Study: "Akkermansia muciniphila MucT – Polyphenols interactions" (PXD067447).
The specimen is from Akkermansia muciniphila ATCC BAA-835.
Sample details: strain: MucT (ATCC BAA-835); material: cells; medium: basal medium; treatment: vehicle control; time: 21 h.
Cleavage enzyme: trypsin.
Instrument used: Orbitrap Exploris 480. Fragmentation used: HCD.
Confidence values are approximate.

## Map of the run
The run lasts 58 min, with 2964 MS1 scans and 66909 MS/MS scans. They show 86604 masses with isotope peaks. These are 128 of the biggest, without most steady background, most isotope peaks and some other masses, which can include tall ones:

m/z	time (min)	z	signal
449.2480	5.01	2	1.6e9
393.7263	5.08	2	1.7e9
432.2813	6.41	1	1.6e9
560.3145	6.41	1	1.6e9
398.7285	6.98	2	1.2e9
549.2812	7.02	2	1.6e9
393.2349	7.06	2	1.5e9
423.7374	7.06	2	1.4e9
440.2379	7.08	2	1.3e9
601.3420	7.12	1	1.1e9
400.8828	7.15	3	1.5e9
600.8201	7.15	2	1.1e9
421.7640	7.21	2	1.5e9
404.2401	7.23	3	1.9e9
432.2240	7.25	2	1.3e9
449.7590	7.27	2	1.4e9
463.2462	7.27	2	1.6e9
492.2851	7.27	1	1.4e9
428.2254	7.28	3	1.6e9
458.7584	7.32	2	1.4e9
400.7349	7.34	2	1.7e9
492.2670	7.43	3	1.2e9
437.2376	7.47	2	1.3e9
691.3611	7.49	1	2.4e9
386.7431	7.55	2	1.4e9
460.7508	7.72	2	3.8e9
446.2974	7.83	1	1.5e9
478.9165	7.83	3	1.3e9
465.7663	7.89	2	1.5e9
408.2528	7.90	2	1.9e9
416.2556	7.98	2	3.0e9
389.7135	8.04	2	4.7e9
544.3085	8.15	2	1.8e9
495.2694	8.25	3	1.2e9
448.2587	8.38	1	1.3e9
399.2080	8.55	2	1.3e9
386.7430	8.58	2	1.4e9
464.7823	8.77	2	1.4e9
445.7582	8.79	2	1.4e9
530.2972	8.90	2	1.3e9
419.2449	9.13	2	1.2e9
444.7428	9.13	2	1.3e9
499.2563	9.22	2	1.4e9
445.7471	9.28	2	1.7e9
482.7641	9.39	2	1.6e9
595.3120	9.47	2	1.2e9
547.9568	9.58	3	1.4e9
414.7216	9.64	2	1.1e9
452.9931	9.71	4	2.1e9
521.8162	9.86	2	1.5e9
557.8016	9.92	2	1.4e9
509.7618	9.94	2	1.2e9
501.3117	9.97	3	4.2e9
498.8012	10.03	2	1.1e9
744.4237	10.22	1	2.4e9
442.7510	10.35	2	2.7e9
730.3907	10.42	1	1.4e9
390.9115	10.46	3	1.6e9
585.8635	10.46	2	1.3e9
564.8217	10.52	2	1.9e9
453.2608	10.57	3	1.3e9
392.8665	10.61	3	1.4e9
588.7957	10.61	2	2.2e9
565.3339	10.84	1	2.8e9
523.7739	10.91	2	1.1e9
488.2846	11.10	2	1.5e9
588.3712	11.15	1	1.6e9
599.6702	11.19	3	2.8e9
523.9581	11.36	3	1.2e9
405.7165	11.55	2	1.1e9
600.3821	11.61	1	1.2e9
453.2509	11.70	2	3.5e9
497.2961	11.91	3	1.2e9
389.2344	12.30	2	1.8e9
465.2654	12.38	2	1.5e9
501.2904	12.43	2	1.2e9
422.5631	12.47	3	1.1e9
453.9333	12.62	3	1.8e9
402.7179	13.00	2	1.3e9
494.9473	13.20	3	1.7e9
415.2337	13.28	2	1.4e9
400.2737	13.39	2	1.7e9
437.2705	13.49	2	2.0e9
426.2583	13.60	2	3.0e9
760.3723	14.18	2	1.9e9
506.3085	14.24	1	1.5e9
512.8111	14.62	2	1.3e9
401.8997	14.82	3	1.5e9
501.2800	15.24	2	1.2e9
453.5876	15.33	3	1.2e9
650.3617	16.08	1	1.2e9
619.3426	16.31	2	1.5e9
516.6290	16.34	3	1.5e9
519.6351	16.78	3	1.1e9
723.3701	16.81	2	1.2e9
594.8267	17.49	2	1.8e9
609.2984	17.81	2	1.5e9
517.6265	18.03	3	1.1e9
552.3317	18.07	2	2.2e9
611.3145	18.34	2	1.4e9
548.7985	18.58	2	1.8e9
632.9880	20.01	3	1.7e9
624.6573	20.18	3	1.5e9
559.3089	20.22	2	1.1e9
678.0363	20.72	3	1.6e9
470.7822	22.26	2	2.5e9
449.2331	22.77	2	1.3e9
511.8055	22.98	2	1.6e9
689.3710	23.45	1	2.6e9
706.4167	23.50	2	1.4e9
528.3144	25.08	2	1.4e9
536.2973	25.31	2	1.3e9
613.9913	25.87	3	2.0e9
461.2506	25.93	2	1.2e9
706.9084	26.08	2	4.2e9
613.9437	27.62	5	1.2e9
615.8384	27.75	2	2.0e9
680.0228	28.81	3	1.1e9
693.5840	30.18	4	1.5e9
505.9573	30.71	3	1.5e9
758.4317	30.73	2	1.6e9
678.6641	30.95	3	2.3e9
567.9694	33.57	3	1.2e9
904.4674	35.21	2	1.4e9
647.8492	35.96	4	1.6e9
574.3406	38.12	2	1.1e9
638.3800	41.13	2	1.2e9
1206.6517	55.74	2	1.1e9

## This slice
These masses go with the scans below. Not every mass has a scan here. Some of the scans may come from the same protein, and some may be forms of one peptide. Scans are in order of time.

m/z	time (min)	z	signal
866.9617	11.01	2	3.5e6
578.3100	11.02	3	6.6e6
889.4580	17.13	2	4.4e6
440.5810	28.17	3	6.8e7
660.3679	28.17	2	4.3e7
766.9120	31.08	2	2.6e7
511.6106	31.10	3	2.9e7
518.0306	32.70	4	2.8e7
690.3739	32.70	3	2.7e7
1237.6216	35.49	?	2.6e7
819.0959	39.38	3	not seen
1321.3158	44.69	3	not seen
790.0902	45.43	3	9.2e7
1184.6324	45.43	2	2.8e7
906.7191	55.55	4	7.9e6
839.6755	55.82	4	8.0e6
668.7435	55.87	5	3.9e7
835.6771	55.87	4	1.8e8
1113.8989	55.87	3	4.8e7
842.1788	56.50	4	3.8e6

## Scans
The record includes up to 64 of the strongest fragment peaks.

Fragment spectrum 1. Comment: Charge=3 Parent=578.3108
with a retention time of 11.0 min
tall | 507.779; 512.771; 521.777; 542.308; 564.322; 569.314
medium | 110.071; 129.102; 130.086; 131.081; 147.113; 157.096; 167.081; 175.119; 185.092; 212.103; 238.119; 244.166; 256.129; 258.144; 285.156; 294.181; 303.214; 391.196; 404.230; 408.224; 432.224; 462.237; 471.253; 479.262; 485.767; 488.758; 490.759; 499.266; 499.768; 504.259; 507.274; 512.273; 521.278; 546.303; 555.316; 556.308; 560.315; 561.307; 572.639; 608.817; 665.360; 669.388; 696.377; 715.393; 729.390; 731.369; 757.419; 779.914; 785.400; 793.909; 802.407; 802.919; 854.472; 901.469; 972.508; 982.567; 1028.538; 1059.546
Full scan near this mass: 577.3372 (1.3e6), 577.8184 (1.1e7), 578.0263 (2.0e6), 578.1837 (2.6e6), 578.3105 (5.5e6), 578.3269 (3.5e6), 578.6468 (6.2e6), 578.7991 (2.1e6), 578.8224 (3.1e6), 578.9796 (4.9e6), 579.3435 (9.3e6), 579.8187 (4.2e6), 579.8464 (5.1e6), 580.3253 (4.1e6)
First choice: RLLSGTESRSEIQEK, probability 0.90
Peak annotations: y1 (147.113); y8^2 (488.758); b7 (757.419); b11^2 (608.817); b12^2 (665.360); b13^2 (729.390); b14^2 (793.909); y1-H2O (129.102); y1-NH3 (130.086); y2-H2O (258.144); y14-H2O^2 (779.914); b14-NH3^2 (785.400); prec-NH3^3 (572.639)

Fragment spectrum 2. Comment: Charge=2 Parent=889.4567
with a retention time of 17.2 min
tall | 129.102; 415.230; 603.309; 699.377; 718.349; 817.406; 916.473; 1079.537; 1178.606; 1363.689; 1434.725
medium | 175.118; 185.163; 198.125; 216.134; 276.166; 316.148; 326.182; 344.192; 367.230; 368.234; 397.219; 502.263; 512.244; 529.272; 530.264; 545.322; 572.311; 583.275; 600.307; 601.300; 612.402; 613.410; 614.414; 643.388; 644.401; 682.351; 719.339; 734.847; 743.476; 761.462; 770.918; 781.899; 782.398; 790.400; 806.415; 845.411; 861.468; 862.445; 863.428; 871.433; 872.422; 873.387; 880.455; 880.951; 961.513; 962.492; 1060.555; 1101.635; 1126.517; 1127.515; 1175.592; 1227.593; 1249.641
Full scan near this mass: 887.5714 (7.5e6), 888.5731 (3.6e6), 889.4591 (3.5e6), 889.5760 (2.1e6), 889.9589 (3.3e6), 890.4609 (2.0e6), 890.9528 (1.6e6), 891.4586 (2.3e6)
First choice: AGSKANAVYVVDTPETR, probability 0.99
Peak annotations: y1 (175.118); y2 (276.166); y4 (502.263); y5 (603.309); y6 (718.349); y7 (817.406); y8 (916.473); y9 (1079.537); y10 (1178.606); y11 (1249.641); y12 (1363.689); y12^2 (682.351); y13 (1434.725); y14^2 (781.899); b4 (344.192); b5 (415.230); b6 (529.272); b7 (600.307); b8 (699.377); b9 (862.445); b10 (961.513); b12 (1175.592); b4-H2O (326.182); b5-H2O (397.219); b6-NH3 (512.244); b7-NH3 (583.275); b9-NH3 (845.411); a7 (572.311); prec-H2O^2 (880.455); prec-NH3^2 (880.951); internal SK-H2O (198.125); internal SK (216.134); internal VDT (316.148); y14^2 13C (782.398)

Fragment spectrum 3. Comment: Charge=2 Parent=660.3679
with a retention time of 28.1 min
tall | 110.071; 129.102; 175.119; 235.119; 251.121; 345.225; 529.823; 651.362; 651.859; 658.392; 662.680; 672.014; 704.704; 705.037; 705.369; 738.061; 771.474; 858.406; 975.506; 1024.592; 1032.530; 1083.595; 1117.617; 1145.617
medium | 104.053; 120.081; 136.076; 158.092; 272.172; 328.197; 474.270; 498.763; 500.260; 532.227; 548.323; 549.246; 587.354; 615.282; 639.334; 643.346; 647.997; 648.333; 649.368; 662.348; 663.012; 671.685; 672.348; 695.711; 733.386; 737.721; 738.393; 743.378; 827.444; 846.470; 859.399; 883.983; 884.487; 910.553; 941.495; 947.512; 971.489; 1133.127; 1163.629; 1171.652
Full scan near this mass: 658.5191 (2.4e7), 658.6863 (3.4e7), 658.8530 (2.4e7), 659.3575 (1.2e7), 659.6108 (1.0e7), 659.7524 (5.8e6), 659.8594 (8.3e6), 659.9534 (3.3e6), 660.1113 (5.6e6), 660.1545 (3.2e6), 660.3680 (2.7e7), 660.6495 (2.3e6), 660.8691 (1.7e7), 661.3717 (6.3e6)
First choice: MFNRLALEGLR, probability 0.99
Peak annotations: y1 (175.119); y3 (345.225); y4 (474.270); y5 (587.354); y6 (658.392); y7 (771.474); b5 (662.348); b6 (733.386); b7 (846.470); b8 (975.506); b9 (1032.530); b10 (1145.617); y1-NH3 (158.092); y3-NH3 (328.197); y8-NH3 (910.553); y9-NH3 (1024.592); y10-NH3 (1171.652); b4-NH3 (532.227); a2 (251.121); a8 (947.512); a10 (1117.617); prec-H2O^2 (651.362); prec-NH3^2 (651.859); imm M (104.053); imm F (120.081)

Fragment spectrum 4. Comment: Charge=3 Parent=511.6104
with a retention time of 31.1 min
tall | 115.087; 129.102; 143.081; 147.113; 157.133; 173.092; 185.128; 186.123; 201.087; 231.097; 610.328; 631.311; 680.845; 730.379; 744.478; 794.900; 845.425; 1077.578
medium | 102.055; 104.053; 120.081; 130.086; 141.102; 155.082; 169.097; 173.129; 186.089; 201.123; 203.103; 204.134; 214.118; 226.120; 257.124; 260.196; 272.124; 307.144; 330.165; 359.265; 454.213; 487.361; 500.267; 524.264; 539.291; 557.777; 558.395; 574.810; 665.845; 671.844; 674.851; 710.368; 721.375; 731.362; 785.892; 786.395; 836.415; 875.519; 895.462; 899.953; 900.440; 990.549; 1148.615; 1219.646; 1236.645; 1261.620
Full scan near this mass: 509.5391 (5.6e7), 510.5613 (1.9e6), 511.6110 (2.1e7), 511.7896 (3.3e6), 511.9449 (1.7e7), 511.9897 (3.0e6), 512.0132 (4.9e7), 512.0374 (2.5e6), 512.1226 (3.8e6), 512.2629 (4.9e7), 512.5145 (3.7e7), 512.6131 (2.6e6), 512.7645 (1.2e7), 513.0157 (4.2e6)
First choice: LAEAASDMWAKVIK, probability 0.99
Peak annotations: y1 (147.113); y2 (260.196); y3 (359.265); y4 (487.361); y5 (558.395); y6 (744.478); y7 (875.519); y8 (990.549); y9 (1077.578); y9^2 (539.291); y10 (1148.615); y10^2 (574.810); y11 (1219.646); y11^2 (610.328); y12^2 (674.851); y13^2 (710.368); b2 (185.128); y1-H2O (129.102); y1-NH3 (130.086); y12-H2O^2 (665.845); a2 (157.133); internal AEA (272.124); imm E (102.055); imm M (104.053)
Probably mixed in: AANVTEVVFDRGGFKFCGK [z=4] - b2 (143.081); y2 (204.134); b3 (257.124); y3 (307.144); y4 (454.213); y7 (786.395); y11 (1261.620)

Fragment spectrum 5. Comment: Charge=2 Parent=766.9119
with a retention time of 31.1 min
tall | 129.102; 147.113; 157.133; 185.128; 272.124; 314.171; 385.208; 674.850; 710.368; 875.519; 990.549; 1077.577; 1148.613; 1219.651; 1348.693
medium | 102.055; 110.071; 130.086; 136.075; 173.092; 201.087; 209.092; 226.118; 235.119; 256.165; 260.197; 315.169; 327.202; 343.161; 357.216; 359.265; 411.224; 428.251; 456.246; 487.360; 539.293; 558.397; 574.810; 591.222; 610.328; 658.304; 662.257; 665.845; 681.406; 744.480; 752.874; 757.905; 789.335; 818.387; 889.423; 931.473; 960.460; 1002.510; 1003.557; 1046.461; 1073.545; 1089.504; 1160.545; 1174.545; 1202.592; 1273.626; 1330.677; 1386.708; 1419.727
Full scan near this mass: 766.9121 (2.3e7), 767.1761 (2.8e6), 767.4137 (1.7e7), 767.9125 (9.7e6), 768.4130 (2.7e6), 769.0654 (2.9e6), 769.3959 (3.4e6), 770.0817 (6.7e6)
The same neutral mass as scan 4, in a different charge state and at about the same time. Shared peaks include scan 4's y9, y9^2, y10, y10^2, y11, y11^2, y12^2 and y13^2.
First choice: LAEAASDMWAKVIK, probability 0.99
Peak annotations: y1 (147.113); y2 (260.197); y3 (359.265); y4 (487.360); y5 (558.397); y6 (744.480); y7 (875.519); y8 (990.549); y9 (1077.577); y9^2 (539.293); y10 (1148.613); y10^2 (574.810); y11 (1219.651); y11^2 (610.328); y12 (1348.693); y12^2 (674.850); y13 (1419.727); y13^2 (710.368); b2 (185.128); b3 (314.171); b4 (385.208); b5 (456.246); b7 (658.304); b10 (1046.461); b12 (1273.626); b13 (1386.708); y1-H2O (129.102); y1-NH3 (130.086); y12-H2O (1330.677); y12-H2O^2 (665.845); a2 (157.133); a4 (357.216); a5 (428.251); prec-H2O^2 (757.905); internal AE-CO (173.092); internal AE (201.087); internal AEA (272.124); internal AEAA (343.161); imm E (102.055)

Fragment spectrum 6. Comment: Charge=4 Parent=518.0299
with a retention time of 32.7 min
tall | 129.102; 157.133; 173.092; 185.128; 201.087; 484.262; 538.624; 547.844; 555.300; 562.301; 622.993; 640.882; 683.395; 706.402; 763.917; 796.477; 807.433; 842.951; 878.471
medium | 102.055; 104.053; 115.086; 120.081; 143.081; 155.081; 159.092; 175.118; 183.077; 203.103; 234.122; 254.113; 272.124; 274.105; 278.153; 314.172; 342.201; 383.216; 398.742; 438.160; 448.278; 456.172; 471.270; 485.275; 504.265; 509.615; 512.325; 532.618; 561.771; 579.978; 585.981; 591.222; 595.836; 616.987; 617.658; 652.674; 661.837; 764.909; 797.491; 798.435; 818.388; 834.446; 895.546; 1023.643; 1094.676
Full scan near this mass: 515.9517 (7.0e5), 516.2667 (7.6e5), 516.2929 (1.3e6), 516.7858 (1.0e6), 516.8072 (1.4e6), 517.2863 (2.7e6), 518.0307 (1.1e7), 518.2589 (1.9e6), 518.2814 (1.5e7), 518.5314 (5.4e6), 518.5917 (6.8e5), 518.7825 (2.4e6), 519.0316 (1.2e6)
Compared with scan 4, this peptide measures about 536.28 Da heavier. Shared peaks include scan 4's b2. Moved by the same mass: that scan's y1 to 683.395 (y6 here), y2 to 796.477 (y7 here), y3 to 895.546 (y8 here), y4 to 1023.643 (y9 here), y5 to 1094.676 (y10 here).
First choice: LAEAASDMWAKVIKATAHR, probability 0.99
Peak annotations: y1 (175.118); y3 (383.216); y4 (484.262); y5 (555.300); y5^2 (278.153); y6 (683.395); y6^2 (342.201); y7 (796.477); y7^2 (398.742); y8 (895.546); y8^2 (448.278); y9 (1023.643); y9^2 (512.325); y10 (1094.676); y10^2 (547.844); y11^2 (640.882); y12^2 (706.402); y12^3 (471.270); y13^2 (763.917); y13^3 (509.615); y14^2 (807.433); y14^3 (538.624); y15^2 (842.951); y15^3 (562.301); y16^2 (878.471); y16^3 (585.981); y18^3 (652.674); b2 (185.128); b3 (314.172); y4-NH3^2 (234.122); y14-H2O^2 (798.435); y15-NH3^2 (834.446); a2 (157.133); internal AA-CO (115.086); internal AA (143.081); internal AT-H2O (155.081); internal AT (173.092); internal AE-H2O (183.077); internal AE (201.087); internal AEA-H2O (254.113); internal AEA (272.124); internal ASD (274.105); imm E (102.055); imm M (104.053); imm W (159.092)

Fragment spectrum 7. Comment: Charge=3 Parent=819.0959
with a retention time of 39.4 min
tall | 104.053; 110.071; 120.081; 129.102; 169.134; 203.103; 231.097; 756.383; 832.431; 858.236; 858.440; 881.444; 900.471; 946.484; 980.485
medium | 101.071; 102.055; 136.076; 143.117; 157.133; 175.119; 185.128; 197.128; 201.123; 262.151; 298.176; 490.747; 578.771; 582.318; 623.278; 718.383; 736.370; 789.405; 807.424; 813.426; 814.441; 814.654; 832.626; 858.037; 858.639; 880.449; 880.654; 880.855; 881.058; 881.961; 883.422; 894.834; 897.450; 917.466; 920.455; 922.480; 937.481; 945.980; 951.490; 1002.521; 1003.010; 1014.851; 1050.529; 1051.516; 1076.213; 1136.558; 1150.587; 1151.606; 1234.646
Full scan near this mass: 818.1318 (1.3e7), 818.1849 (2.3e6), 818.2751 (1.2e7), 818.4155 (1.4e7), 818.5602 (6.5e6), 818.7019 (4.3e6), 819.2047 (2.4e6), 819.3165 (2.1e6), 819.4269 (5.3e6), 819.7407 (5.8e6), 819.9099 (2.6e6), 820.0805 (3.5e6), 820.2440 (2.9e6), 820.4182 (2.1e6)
First choice: unassigned

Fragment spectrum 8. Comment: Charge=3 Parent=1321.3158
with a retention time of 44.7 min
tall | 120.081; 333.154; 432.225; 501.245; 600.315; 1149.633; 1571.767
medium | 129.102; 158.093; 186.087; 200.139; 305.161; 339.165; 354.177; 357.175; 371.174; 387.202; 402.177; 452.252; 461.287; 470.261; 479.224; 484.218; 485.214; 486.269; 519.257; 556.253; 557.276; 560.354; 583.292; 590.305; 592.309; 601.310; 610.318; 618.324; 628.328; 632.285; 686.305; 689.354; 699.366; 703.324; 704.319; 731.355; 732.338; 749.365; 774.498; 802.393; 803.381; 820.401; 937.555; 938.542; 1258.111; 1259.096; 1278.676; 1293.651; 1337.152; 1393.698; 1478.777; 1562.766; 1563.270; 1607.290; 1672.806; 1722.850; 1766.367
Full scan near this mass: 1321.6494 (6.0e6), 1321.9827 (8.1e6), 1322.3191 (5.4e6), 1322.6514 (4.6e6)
First choice: NAFVSVMAPTGTISAPLGCYDEGTTSIEPDYTLVKWK, probability 0.99
Peak annotations: y3 (461.287); y4 (560.354); y6 (774.498); y7 (937.555); y9 (1149.633); y10 (1278.676); y12 (1478.777); y22^2 (1258.111); y24^2 (1337.152); y25^2 (1393.698); y29^2 (1571.767); y30^2 (1607.290); y31^2 (1672.806); b2 (186.087); b3 (333.154); b4 (432.225); b5 (519.257); b6 (618.324); b7 (749.365); b8 (820.401); y1-H2O (129.102); y29-H2O^2 (1562.766); y29-NH3^2 (1563.270); b5-H2O (501.245); b6-H2O (600.315); b7-H2O (731.355); b7-NH3 (732.338); b8-H2O (802.393); b8-NH3 (803.381); a2 (158.093); a3 (305.161); internal PTGT (357.175); internal PLGC (371.174); internal PTGTI (470.261); internal PDYTLV (689.354); imm F (120.081)

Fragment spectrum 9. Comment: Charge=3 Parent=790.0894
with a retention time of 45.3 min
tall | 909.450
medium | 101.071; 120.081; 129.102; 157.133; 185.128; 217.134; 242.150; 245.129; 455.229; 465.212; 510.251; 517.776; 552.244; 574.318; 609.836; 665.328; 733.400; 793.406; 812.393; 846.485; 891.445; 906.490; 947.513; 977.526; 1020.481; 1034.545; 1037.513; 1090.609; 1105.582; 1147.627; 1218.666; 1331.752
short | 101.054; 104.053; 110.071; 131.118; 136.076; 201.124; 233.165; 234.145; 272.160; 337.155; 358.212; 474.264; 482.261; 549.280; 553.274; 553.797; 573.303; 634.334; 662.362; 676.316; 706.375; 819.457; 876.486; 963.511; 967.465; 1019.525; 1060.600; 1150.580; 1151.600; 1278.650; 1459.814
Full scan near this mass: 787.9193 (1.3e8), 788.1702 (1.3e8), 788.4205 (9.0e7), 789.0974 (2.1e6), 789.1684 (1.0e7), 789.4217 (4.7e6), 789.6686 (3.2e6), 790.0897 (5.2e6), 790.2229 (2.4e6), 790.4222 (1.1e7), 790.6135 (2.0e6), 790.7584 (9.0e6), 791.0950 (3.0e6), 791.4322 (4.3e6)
First choice: AISPAGHVLMLGALQPFISGACSK, probability 0.99
Peak annotations: y2 (234.145); y3 (337.155); y5 (465.212); y6 (552.244); y7 (665.328); y8 (812.393); y9 (909.450); y9^2 (455.229); y10 (1037.513); y13 (1278.650); b2 (185.128); b3 (272.160); b7 (634.334); b8 (733.400); b9 (846.485); b10 (977.526); b11 (1090.609); b12 (1147.627); b12^2 (574.318); b13 (1218.666); b13^2 (609.836); b14 (1331.752); b15 (1459.814); y1-H2O (129.102); y9-H2O (891.445); y10-NH3 (1020.481); y10-H2O^2 (510.251); a2 (157.133); internal IS (201.124); internal PF-CO (217.134); internal LQ (242.150); internal PF (245.129); internal PFI (358.212); internal PFISGA (573.303); imm Q (101.071); imm M (104.053); imm H (110.071); imm F (120.081)

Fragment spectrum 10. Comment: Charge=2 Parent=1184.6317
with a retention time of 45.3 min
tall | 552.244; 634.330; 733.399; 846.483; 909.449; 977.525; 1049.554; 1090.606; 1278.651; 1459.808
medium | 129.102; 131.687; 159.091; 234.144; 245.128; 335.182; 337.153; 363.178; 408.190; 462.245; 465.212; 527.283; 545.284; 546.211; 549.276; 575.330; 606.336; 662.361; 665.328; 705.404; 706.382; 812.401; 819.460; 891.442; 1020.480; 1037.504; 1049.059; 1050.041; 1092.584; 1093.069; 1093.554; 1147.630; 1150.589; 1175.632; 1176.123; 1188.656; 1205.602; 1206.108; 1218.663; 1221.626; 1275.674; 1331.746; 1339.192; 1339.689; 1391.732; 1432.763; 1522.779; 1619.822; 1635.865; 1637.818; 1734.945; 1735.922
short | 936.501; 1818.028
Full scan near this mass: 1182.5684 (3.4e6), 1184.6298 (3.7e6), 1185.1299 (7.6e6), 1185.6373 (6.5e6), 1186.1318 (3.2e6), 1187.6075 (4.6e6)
Same neutral mass as scan 9, in a different charge state and at about the same time. Recurring here: scan 9's y3, y5, y6, y7, y8, y9, y10 and y13.
First choice: AISPAGHVLMLGALQPFISGACSK, probability 0.99
Peak annotations: y2 (234.144); y3 (337.153); y4 (408.190); y5 (465.212); y6 (552.244); y7 (665.328); y8 (812.401); y9 (909.449); y10 (1037.504); y11 (1150.589); y12 (1221.626); y13 (1278.651); y14 (1391.732); y15 (1522.779); y16 (1635.865); y17 (1734.945); y18^2 (936.501); y21^2 (1049.059); b7 (634.330); b8 (733.399); b9 (846.483); b10 (977.525); b11 (1090.606); b12 (1147.630); b13 (1218.663); b14 (1331.746); b15 (1459.808); y1-H2O (129.102); y9-H2O (891.442); y10-NH3 (1020.480); a7 (606.336); a8 (705.404); prec-H2O^2 (1175.632); prec-NH3^2 (1176.123); internal PF (245.128); internal PAGH (363.178); internal PAGHV (462.245); internal PAGHVL (575.330); y21^2 13C (1049.554)

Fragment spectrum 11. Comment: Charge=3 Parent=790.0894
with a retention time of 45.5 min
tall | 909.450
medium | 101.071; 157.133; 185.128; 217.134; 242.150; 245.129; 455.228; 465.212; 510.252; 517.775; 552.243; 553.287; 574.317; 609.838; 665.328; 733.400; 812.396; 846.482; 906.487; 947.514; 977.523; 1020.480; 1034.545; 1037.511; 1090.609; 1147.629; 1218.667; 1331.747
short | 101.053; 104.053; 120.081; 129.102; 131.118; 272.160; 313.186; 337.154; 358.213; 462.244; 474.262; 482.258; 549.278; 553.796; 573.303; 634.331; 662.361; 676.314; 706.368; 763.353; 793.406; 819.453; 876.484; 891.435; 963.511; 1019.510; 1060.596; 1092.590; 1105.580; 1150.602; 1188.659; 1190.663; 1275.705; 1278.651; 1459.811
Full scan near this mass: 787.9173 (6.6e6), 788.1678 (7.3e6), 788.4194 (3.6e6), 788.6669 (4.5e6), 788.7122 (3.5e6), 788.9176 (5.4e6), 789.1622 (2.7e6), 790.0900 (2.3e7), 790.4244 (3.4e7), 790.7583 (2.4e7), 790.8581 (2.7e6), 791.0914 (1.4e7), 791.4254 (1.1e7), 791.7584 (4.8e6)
Same precursor as scan 9 and at about the same time. Shared peaks include that scan's y5, y6, y7, y8, y9, y9^2, y10 and y13.
First choice: AISPAGHVLMLGALQPFISGACSK, probability 0.99
Peak annotations: y3 (337.154); y5 (465.212); y6 (552.243); y7 (665.328); y8 (812.396); y9 (909.450); y9^2 (455.228); y10 (1037.511); y11 (1150.602); y13 (1278.651); b2 (185.128); b3 (272.160); b7 (634.331); b8 (733.400); b9 (846.482); b10 (977.523); b11 (1090.609); b12 (1147.629); b12^2 (574.317); b13 (1218.667); b13^2 (609.838); b14 (1331.747); b15 (1459.811); y1-H2O (129.102); y9-H2O (891.435); y10-NH3 (1020.480); y10-H2O^2 (510.252); a2 (157.133); internal PF-CO (217.134); internal LQ (242.150); internal PF (245.129); internal ALQ (313.186); internal PFI (358.213); internal PAGHV (462.244); internal PFISGA (573.303); imm Q (101.071); imm M (104.053); imm F (120.081)

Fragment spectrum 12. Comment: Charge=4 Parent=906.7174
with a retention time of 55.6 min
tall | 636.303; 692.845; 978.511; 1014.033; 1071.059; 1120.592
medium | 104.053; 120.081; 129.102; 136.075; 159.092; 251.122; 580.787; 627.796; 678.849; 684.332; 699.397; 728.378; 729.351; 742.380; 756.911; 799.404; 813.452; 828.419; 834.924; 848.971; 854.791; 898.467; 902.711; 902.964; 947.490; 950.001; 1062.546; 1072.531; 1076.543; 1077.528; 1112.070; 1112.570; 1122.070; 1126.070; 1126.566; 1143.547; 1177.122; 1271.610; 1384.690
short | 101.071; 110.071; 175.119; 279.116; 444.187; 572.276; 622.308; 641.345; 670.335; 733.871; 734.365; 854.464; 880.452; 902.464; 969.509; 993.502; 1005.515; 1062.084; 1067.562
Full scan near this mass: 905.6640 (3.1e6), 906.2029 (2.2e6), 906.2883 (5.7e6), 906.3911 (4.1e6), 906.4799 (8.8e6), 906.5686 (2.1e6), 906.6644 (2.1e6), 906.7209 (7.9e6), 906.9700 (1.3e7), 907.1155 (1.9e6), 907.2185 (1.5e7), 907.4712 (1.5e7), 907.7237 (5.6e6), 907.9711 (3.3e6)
First choice: MFKANHVWEQLVNAGSDAIDEIIAEASKPRQR, probability 0.90
Peak annotations: y1 (175.119); y12^2 (699.397); y13^2 (756.911); y14^2 (813.452); y15^2 (848.971); y17^2 (950.001); y18^2 (978.511); y19^2 (1014.033); y20^2 (1071.059); y21^2 (1120.592); y22^2 (1177.122); b2 (279.116); b6 (729.351); b7 (828.419); b9 (1143.547); b9^2 (572.276); b10 (1271.610); b10^2 (636.303); b11 (1384.690); b11^2 (692.845); b12^2 (742.380); b13^2 (799.404); b14^2 (834.924); y18-H2O^2 (969.509); y19-NH3^2 (1005.515); y20-NH3^2 (1062.546); y21-NH3^2 (1112.070); b10-NH3^2 (627.796); b11-NH3^2 (684.332); b12-NH3^2 (733.871); a2 (251.122); prec-NH3^4 (902.464); internal WEQ (444.187); imm Q (101.071); imm M (104.053); imm H (110.071); imm F (120.081); imm W (159.092); prec-NH3^4 13C (902.711); prec-NH3^4 13C2 (902.964); y21-NH3^2 13C (1112.570)

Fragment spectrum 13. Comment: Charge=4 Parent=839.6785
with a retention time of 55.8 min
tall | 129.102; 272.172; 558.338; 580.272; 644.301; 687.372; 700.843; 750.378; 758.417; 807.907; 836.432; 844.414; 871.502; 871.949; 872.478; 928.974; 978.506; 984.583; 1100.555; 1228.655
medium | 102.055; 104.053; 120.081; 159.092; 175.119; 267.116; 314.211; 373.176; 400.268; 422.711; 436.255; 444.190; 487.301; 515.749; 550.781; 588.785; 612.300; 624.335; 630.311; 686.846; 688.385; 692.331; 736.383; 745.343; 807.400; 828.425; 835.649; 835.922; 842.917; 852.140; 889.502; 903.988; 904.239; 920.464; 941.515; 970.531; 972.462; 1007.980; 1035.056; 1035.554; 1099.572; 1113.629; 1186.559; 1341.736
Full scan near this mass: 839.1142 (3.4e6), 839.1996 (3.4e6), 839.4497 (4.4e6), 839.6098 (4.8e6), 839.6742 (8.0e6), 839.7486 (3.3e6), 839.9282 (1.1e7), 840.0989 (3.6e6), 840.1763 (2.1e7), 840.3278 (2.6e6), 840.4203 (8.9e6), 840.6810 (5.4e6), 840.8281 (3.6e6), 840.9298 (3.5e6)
First choice: M[Oxidation]FKANHVWEQLVNAGSDAIDEIIAEASKPR, probability 0.99
Peak annotations: y1 (175.119); y2 (272.172); y3 (400.268); y4 (487.301); y5 (558.338); y6 (687.372); y7 (758.417); y8 (871.502); y8^2 (436.255); y9 (984.583); y10 (1113.629); y11 (1228.655); y12 (1341.736); y16^2 (836.432); y17^2 (871.949); y18^2 (928.974); y19^2 (978.506); y20^2 (1035.056); b6 (745.343); b6^2 (373.176); b7 (844.414); b7^2 (422.711); b8^2 (515.749); b9^2 (580.272); b10^2 (644.301); b11^2 (700.843); b12^2 (750.378); b13^2 (807.400); b14^2 (842.917); b17^2 (972.462); b18^2 (1007.980); b21^2 (1186.559); y18-NH3^2 (920.464); b11-NH3^2 (692.331); a2 (267.116); internal WEQ (444.190); imm E (102.055); imm M (104.053); imm F (120.081); imm W (159.092); b13^2 13C (807.907); y20^2 13C (1035.554)

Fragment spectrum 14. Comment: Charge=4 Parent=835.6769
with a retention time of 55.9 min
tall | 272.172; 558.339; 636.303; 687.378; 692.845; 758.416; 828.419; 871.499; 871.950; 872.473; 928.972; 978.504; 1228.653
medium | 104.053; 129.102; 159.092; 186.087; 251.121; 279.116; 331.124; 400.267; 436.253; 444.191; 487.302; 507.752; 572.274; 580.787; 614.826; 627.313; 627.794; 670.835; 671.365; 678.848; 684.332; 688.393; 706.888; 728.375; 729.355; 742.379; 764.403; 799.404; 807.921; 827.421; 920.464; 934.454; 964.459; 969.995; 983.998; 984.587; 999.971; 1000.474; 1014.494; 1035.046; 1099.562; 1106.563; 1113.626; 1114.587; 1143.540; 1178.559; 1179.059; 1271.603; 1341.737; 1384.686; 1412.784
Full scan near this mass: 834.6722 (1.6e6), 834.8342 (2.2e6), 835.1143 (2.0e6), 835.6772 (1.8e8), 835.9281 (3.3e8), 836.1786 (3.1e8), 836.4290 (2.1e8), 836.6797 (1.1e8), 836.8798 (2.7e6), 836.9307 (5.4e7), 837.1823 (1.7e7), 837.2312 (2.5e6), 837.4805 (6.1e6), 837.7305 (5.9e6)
Against scan 13, the neutral mass is about 16.01 Da lighter. Shared peaks include that scan's y9, y10, y11, y12, y17^2, y18^2, y19^2 and y20^2. Moved by the same mass, divided by the ion's charge: that scan's b7 to 828.419, b8^2 to 507.752, b9^2 to 572.274, b10^2 to 636.303, b11^2 to 692.845.
First choice: MFKANHVWEQLVNAGSDAIDEIIAEASKPR, probability 0.99
Peak annotations: y2 (272.172); y3 (400.267); y4 (487.302); y5 (558.339); y6 (687.378); y7 (758.416); y8 (871.499); y8^2 (436.253); y9 (984.587); y10 (1113.626); y11 (1228.653); y11^2 (614.826); y12 (1341.737); y13 (1412.784); y13^2 (706.888); y14^2 (764.403); y15^2 (807.921); y17^2 (871.950); y18^2 (928.972); y19^2 (978.504); y20^2 (1035.046); b2 (279.116); b6 (729.355); b7 (828.419); b8 (1014.494); b8^2 (507.752); b9 (1143.540); b9^2 (572.274); b10 (1271.603); b10^2 (636.303); b11 (1384.686); b11^2 (692.845); b12^2 (742.379); b13^2 (799.404); b17^2 (964.459); b18^2 (999.971); b21^2 (1178.559); y16-H2O^2 (827.421); y18-NH3^2 (920.464); y19-NH3^2 (969.995); b10-NH3^2 (627.794); b11-NH3^2 (684.332); a2 (251.121); internal AN (186.087); internal AGSD (331.124); internal WEQ (444.191); imm M (104.053); imm W (159.092); b18^2 13C (1000.474); b21^2 13C (1179.059)

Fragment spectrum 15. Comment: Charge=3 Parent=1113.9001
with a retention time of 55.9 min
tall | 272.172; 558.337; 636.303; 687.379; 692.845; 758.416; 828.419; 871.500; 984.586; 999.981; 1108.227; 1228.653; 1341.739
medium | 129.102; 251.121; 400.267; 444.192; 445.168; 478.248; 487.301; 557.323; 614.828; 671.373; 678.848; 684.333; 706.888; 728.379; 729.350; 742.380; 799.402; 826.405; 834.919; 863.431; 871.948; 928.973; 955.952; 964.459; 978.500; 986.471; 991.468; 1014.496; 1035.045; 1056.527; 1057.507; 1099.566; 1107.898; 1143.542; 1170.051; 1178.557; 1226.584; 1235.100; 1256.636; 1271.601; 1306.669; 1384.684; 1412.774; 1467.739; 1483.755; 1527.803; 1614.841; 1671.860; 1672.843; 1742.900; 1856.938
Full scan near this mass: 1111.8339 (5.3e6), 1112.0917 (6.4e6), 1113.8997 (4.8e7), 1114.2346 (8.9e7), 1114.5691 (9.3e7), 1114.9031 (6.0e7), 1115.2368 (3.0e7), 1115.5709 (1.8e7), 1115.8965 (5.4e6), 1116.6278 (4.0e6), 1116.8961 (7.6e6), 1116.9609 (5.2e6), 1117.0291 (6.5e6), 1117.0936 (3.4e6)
The same neutral mass as scan 14, in a different charge state and at about the same time. The peaks in common include that scan's y11^2, y12, y13, y13^2, y17^2, y18^2, y19^2 and y20^2.
First choice: MFKANHVWEQLVNAGSDAIDEIIAEASKPR, probability 0.99
Peak annotations: y2 (272.172); y3 (400.267); y4 (487.301); y5 (558.337); y6 (687.379); y7 (758.416); y8 (871.500); y9 (984.586); y10^2 (557.323); y11 (1228.653); y11^2 (614.828); y12 (1341.739); y12^2 (671.373); y13 (1412.774); y13^2 (706.888); y14 (1527.803); y15 (1614.841); y16 (1671.860); y17 (1742.900); y17^2 (871.948); y18 (1856.938); y18^2 (928.973); y19^2 (978.500); y20^2 (1035.045); y23^2 (1256.636); b4 (478.248); b6 (729.350); b7 (828.419); b8 (1014.496); b9 (1143.542); b10 (1271.601); b10^2 (636.303); b11 (1384.684); b11^2 (692.845); b12 (1483.755); b12^2 (742.380); b13^2 (799.402); b14^2 (834.919); b15^2 (863.431); b17^2 (964.459); b18^2 (999.981); b19^2 (1056.527); b21^2 (1178.557); b22^2 (1235.100); b11-NH3^2 (684.333); b14-NH3^2 (826.405); b17-NH3^2 (955.952); b18-NH3^2 (991.468); b21-NH3^2 (1170.051); b22-NH3^2 (1226.584); a2 (251.121); prec-H2O^3 (1107.898); prec-NH3^3 (1108.227)

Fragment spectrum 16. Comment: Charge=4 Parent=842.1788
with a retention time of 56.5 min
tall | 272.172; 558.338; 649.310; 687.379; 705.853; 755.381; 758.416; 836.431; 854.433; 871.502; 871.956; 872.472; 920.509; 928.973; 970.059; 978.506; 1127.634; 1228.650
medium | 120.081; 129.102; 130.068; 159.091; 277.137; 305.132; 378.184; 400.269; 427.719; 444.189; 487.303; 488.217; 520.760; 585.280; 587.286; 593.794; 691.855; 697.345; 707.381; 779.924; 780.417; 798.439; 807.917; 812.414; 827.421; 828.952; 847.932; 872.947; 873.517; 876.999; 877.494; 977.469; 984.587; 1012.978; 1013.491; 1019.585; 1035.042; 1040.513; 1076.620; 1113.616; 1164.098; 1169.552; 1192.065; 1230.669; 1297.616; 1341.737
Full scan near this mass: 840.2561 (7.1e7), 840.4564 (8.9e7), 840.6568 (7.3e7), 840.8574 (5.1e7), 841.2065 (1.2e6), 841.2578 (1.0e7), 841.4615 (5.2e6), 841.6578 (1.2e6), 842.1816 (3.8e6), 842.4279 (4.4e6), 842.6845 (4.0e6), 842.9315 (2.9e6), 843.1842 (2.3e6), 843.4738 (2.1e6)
First choice: [Delta:H(2)C(2)]-MFKANHVWEQLVNAGSDAIDEIIAEASKPR, probability 0.45
Peak annotations: y2 (272.172); y3 (400.269); y4 (487.303); y5 (558.338); y6 (687.379); y7 (758.416); y8 (871.502); y9 (984.587); y10 (1113.616); y11 (1228.650); y12 (1341.737); y15^2 (807.917); y16^2 (836.431); y17^2 (871.956); y18^2 (928.973); y19^2 (978.506); y20^2 (1035.042); b2 (305.132); b6^2 (378.184); b7 (854.433); b7^2 (427.719); b8 (1040.513); b8^2 (520.760); b9 (1169.552); b9^2 (585.280); b10 (1297.616); b10^2 (649.310); b11^2 (705.853); b12^2 (755.381); b13^2 (812.414); b14^2 (847.932); b17^2 (977.469); b18^2 (1012.978); y16-H2O^2 (827.421); b11-NH3^2 (697.345); a1 (130.068); a2 (277.137); internal WEQ (444.189); imm F (120.081); imm W (159.091)

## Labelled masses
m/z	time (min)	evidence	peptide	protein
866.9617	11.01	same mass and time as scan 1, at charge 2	RLLSGTESRSEIQEK	Vitamin B12-dependent ribonucleotide reductase (B2UNR7)
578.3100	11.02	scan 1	RLLSGTESRSEIQEK	Vitamin B12-dependent ribonucleotide reductase (B2UNR7)
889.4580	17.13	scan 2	AGSKANAVYVVDTPETR	Vitamin B12-dependent ribonucleotide reductase (B2UNR7)
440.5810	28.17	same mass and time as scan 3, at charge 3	MFNRLALEGLR	Vitamin B12-dependent ribonucleotide reductase (B2UNR7)
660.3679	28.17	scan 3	MFNRLALEGLR	Vitamin B12-dependent ribonucleotide reductase (B2UNR7)
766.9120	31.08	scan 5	LAEAASDMWAKVIK	Vitamin B12-dependent ribonucleotide reductase (B2UNR7)
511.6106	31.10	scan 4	LAEAASDMWAKVIK	Vitamin B12-dependent ribonucleotide reductase (B2UNR7)
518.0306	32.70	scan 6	LAEAASDMWAKVIKATAHR	Vitamin B12-dependent ribonucleotide reductase (B2UNR7)
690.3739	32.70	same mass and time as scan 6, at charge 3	LAEAASDMWAKVIKATAHR	Vitamin B12-dependent ribonucleotide reductase (B2UNR7)
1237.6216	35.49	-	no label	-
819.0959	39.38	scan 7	no label	-
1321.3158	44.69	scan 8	NAFVSVMAPTGTISAPLGCYDEGTTSIEPDYTLVKWK	Vitamin B12-dependent ribonucleotide reductase (B2UNR7)
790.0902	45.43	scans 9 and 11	AISPAGHVLMLGALQPFISGACSK	Vitamin B12-dependent ribonucleotide reductase (B2UNR7)
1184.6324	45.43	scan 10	AISPAGHVLMLGALQPFISGACSK	Vitamin B12-dependent ribonucleotide reductase (B2UNR7)
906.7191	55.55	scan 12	MFKANHVWEQLVNAGSDAIDEIIAEASKPRQR	Vitamin B12-dependent ribonucleotide reductase (B2UNR7)
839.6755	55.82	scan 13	M[Oxidation]FKANHVWEQLVNAGSDAIDEIIAEASKPR	Vitamin B12-dependent ribonucleotide reductase (B2UNR7)
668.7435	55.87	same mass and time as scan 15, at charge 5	MFKANHVWEQLVNAGSDAIDEIIAEASKPR	Vitamin B12-dependent ribonucleotide reductase (B2UNR7)
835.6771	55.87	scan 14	MFKANHVWEQLVNAGSDAIDEIIAEASKPR	Vitamin B12-dependent ribonucleotide reductase (B2UNR7)
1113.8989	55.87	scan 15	MFKANHVWEQLVNAGSDAIDEIIAEASKPR	Vitamin B12-dependent ribonucleotide reductase (B2UNR7)
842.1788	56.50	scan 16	[Delta:H(2)C(2)]-MFKANHVWEQLVNAGSDAIDEIIAEASKPR (only a guess)	Vitamin B12-dependent ribonucleotide reductase (B2UNR7), if the peptide is right

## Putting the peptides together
- Scans 1, 2, 3, 4, 5, 6, 8, 9, 10, 11, 12, 13, 14 and 15: 9 peptides of Vitamin B12-dependent ribonucleotide reductase (Amuc_1970, B2UNR7). These scans cover residues 665-720, 730-740, 795-809, 862-885 and 918-966 of its 1180 residues. Scan 16 may belong here too.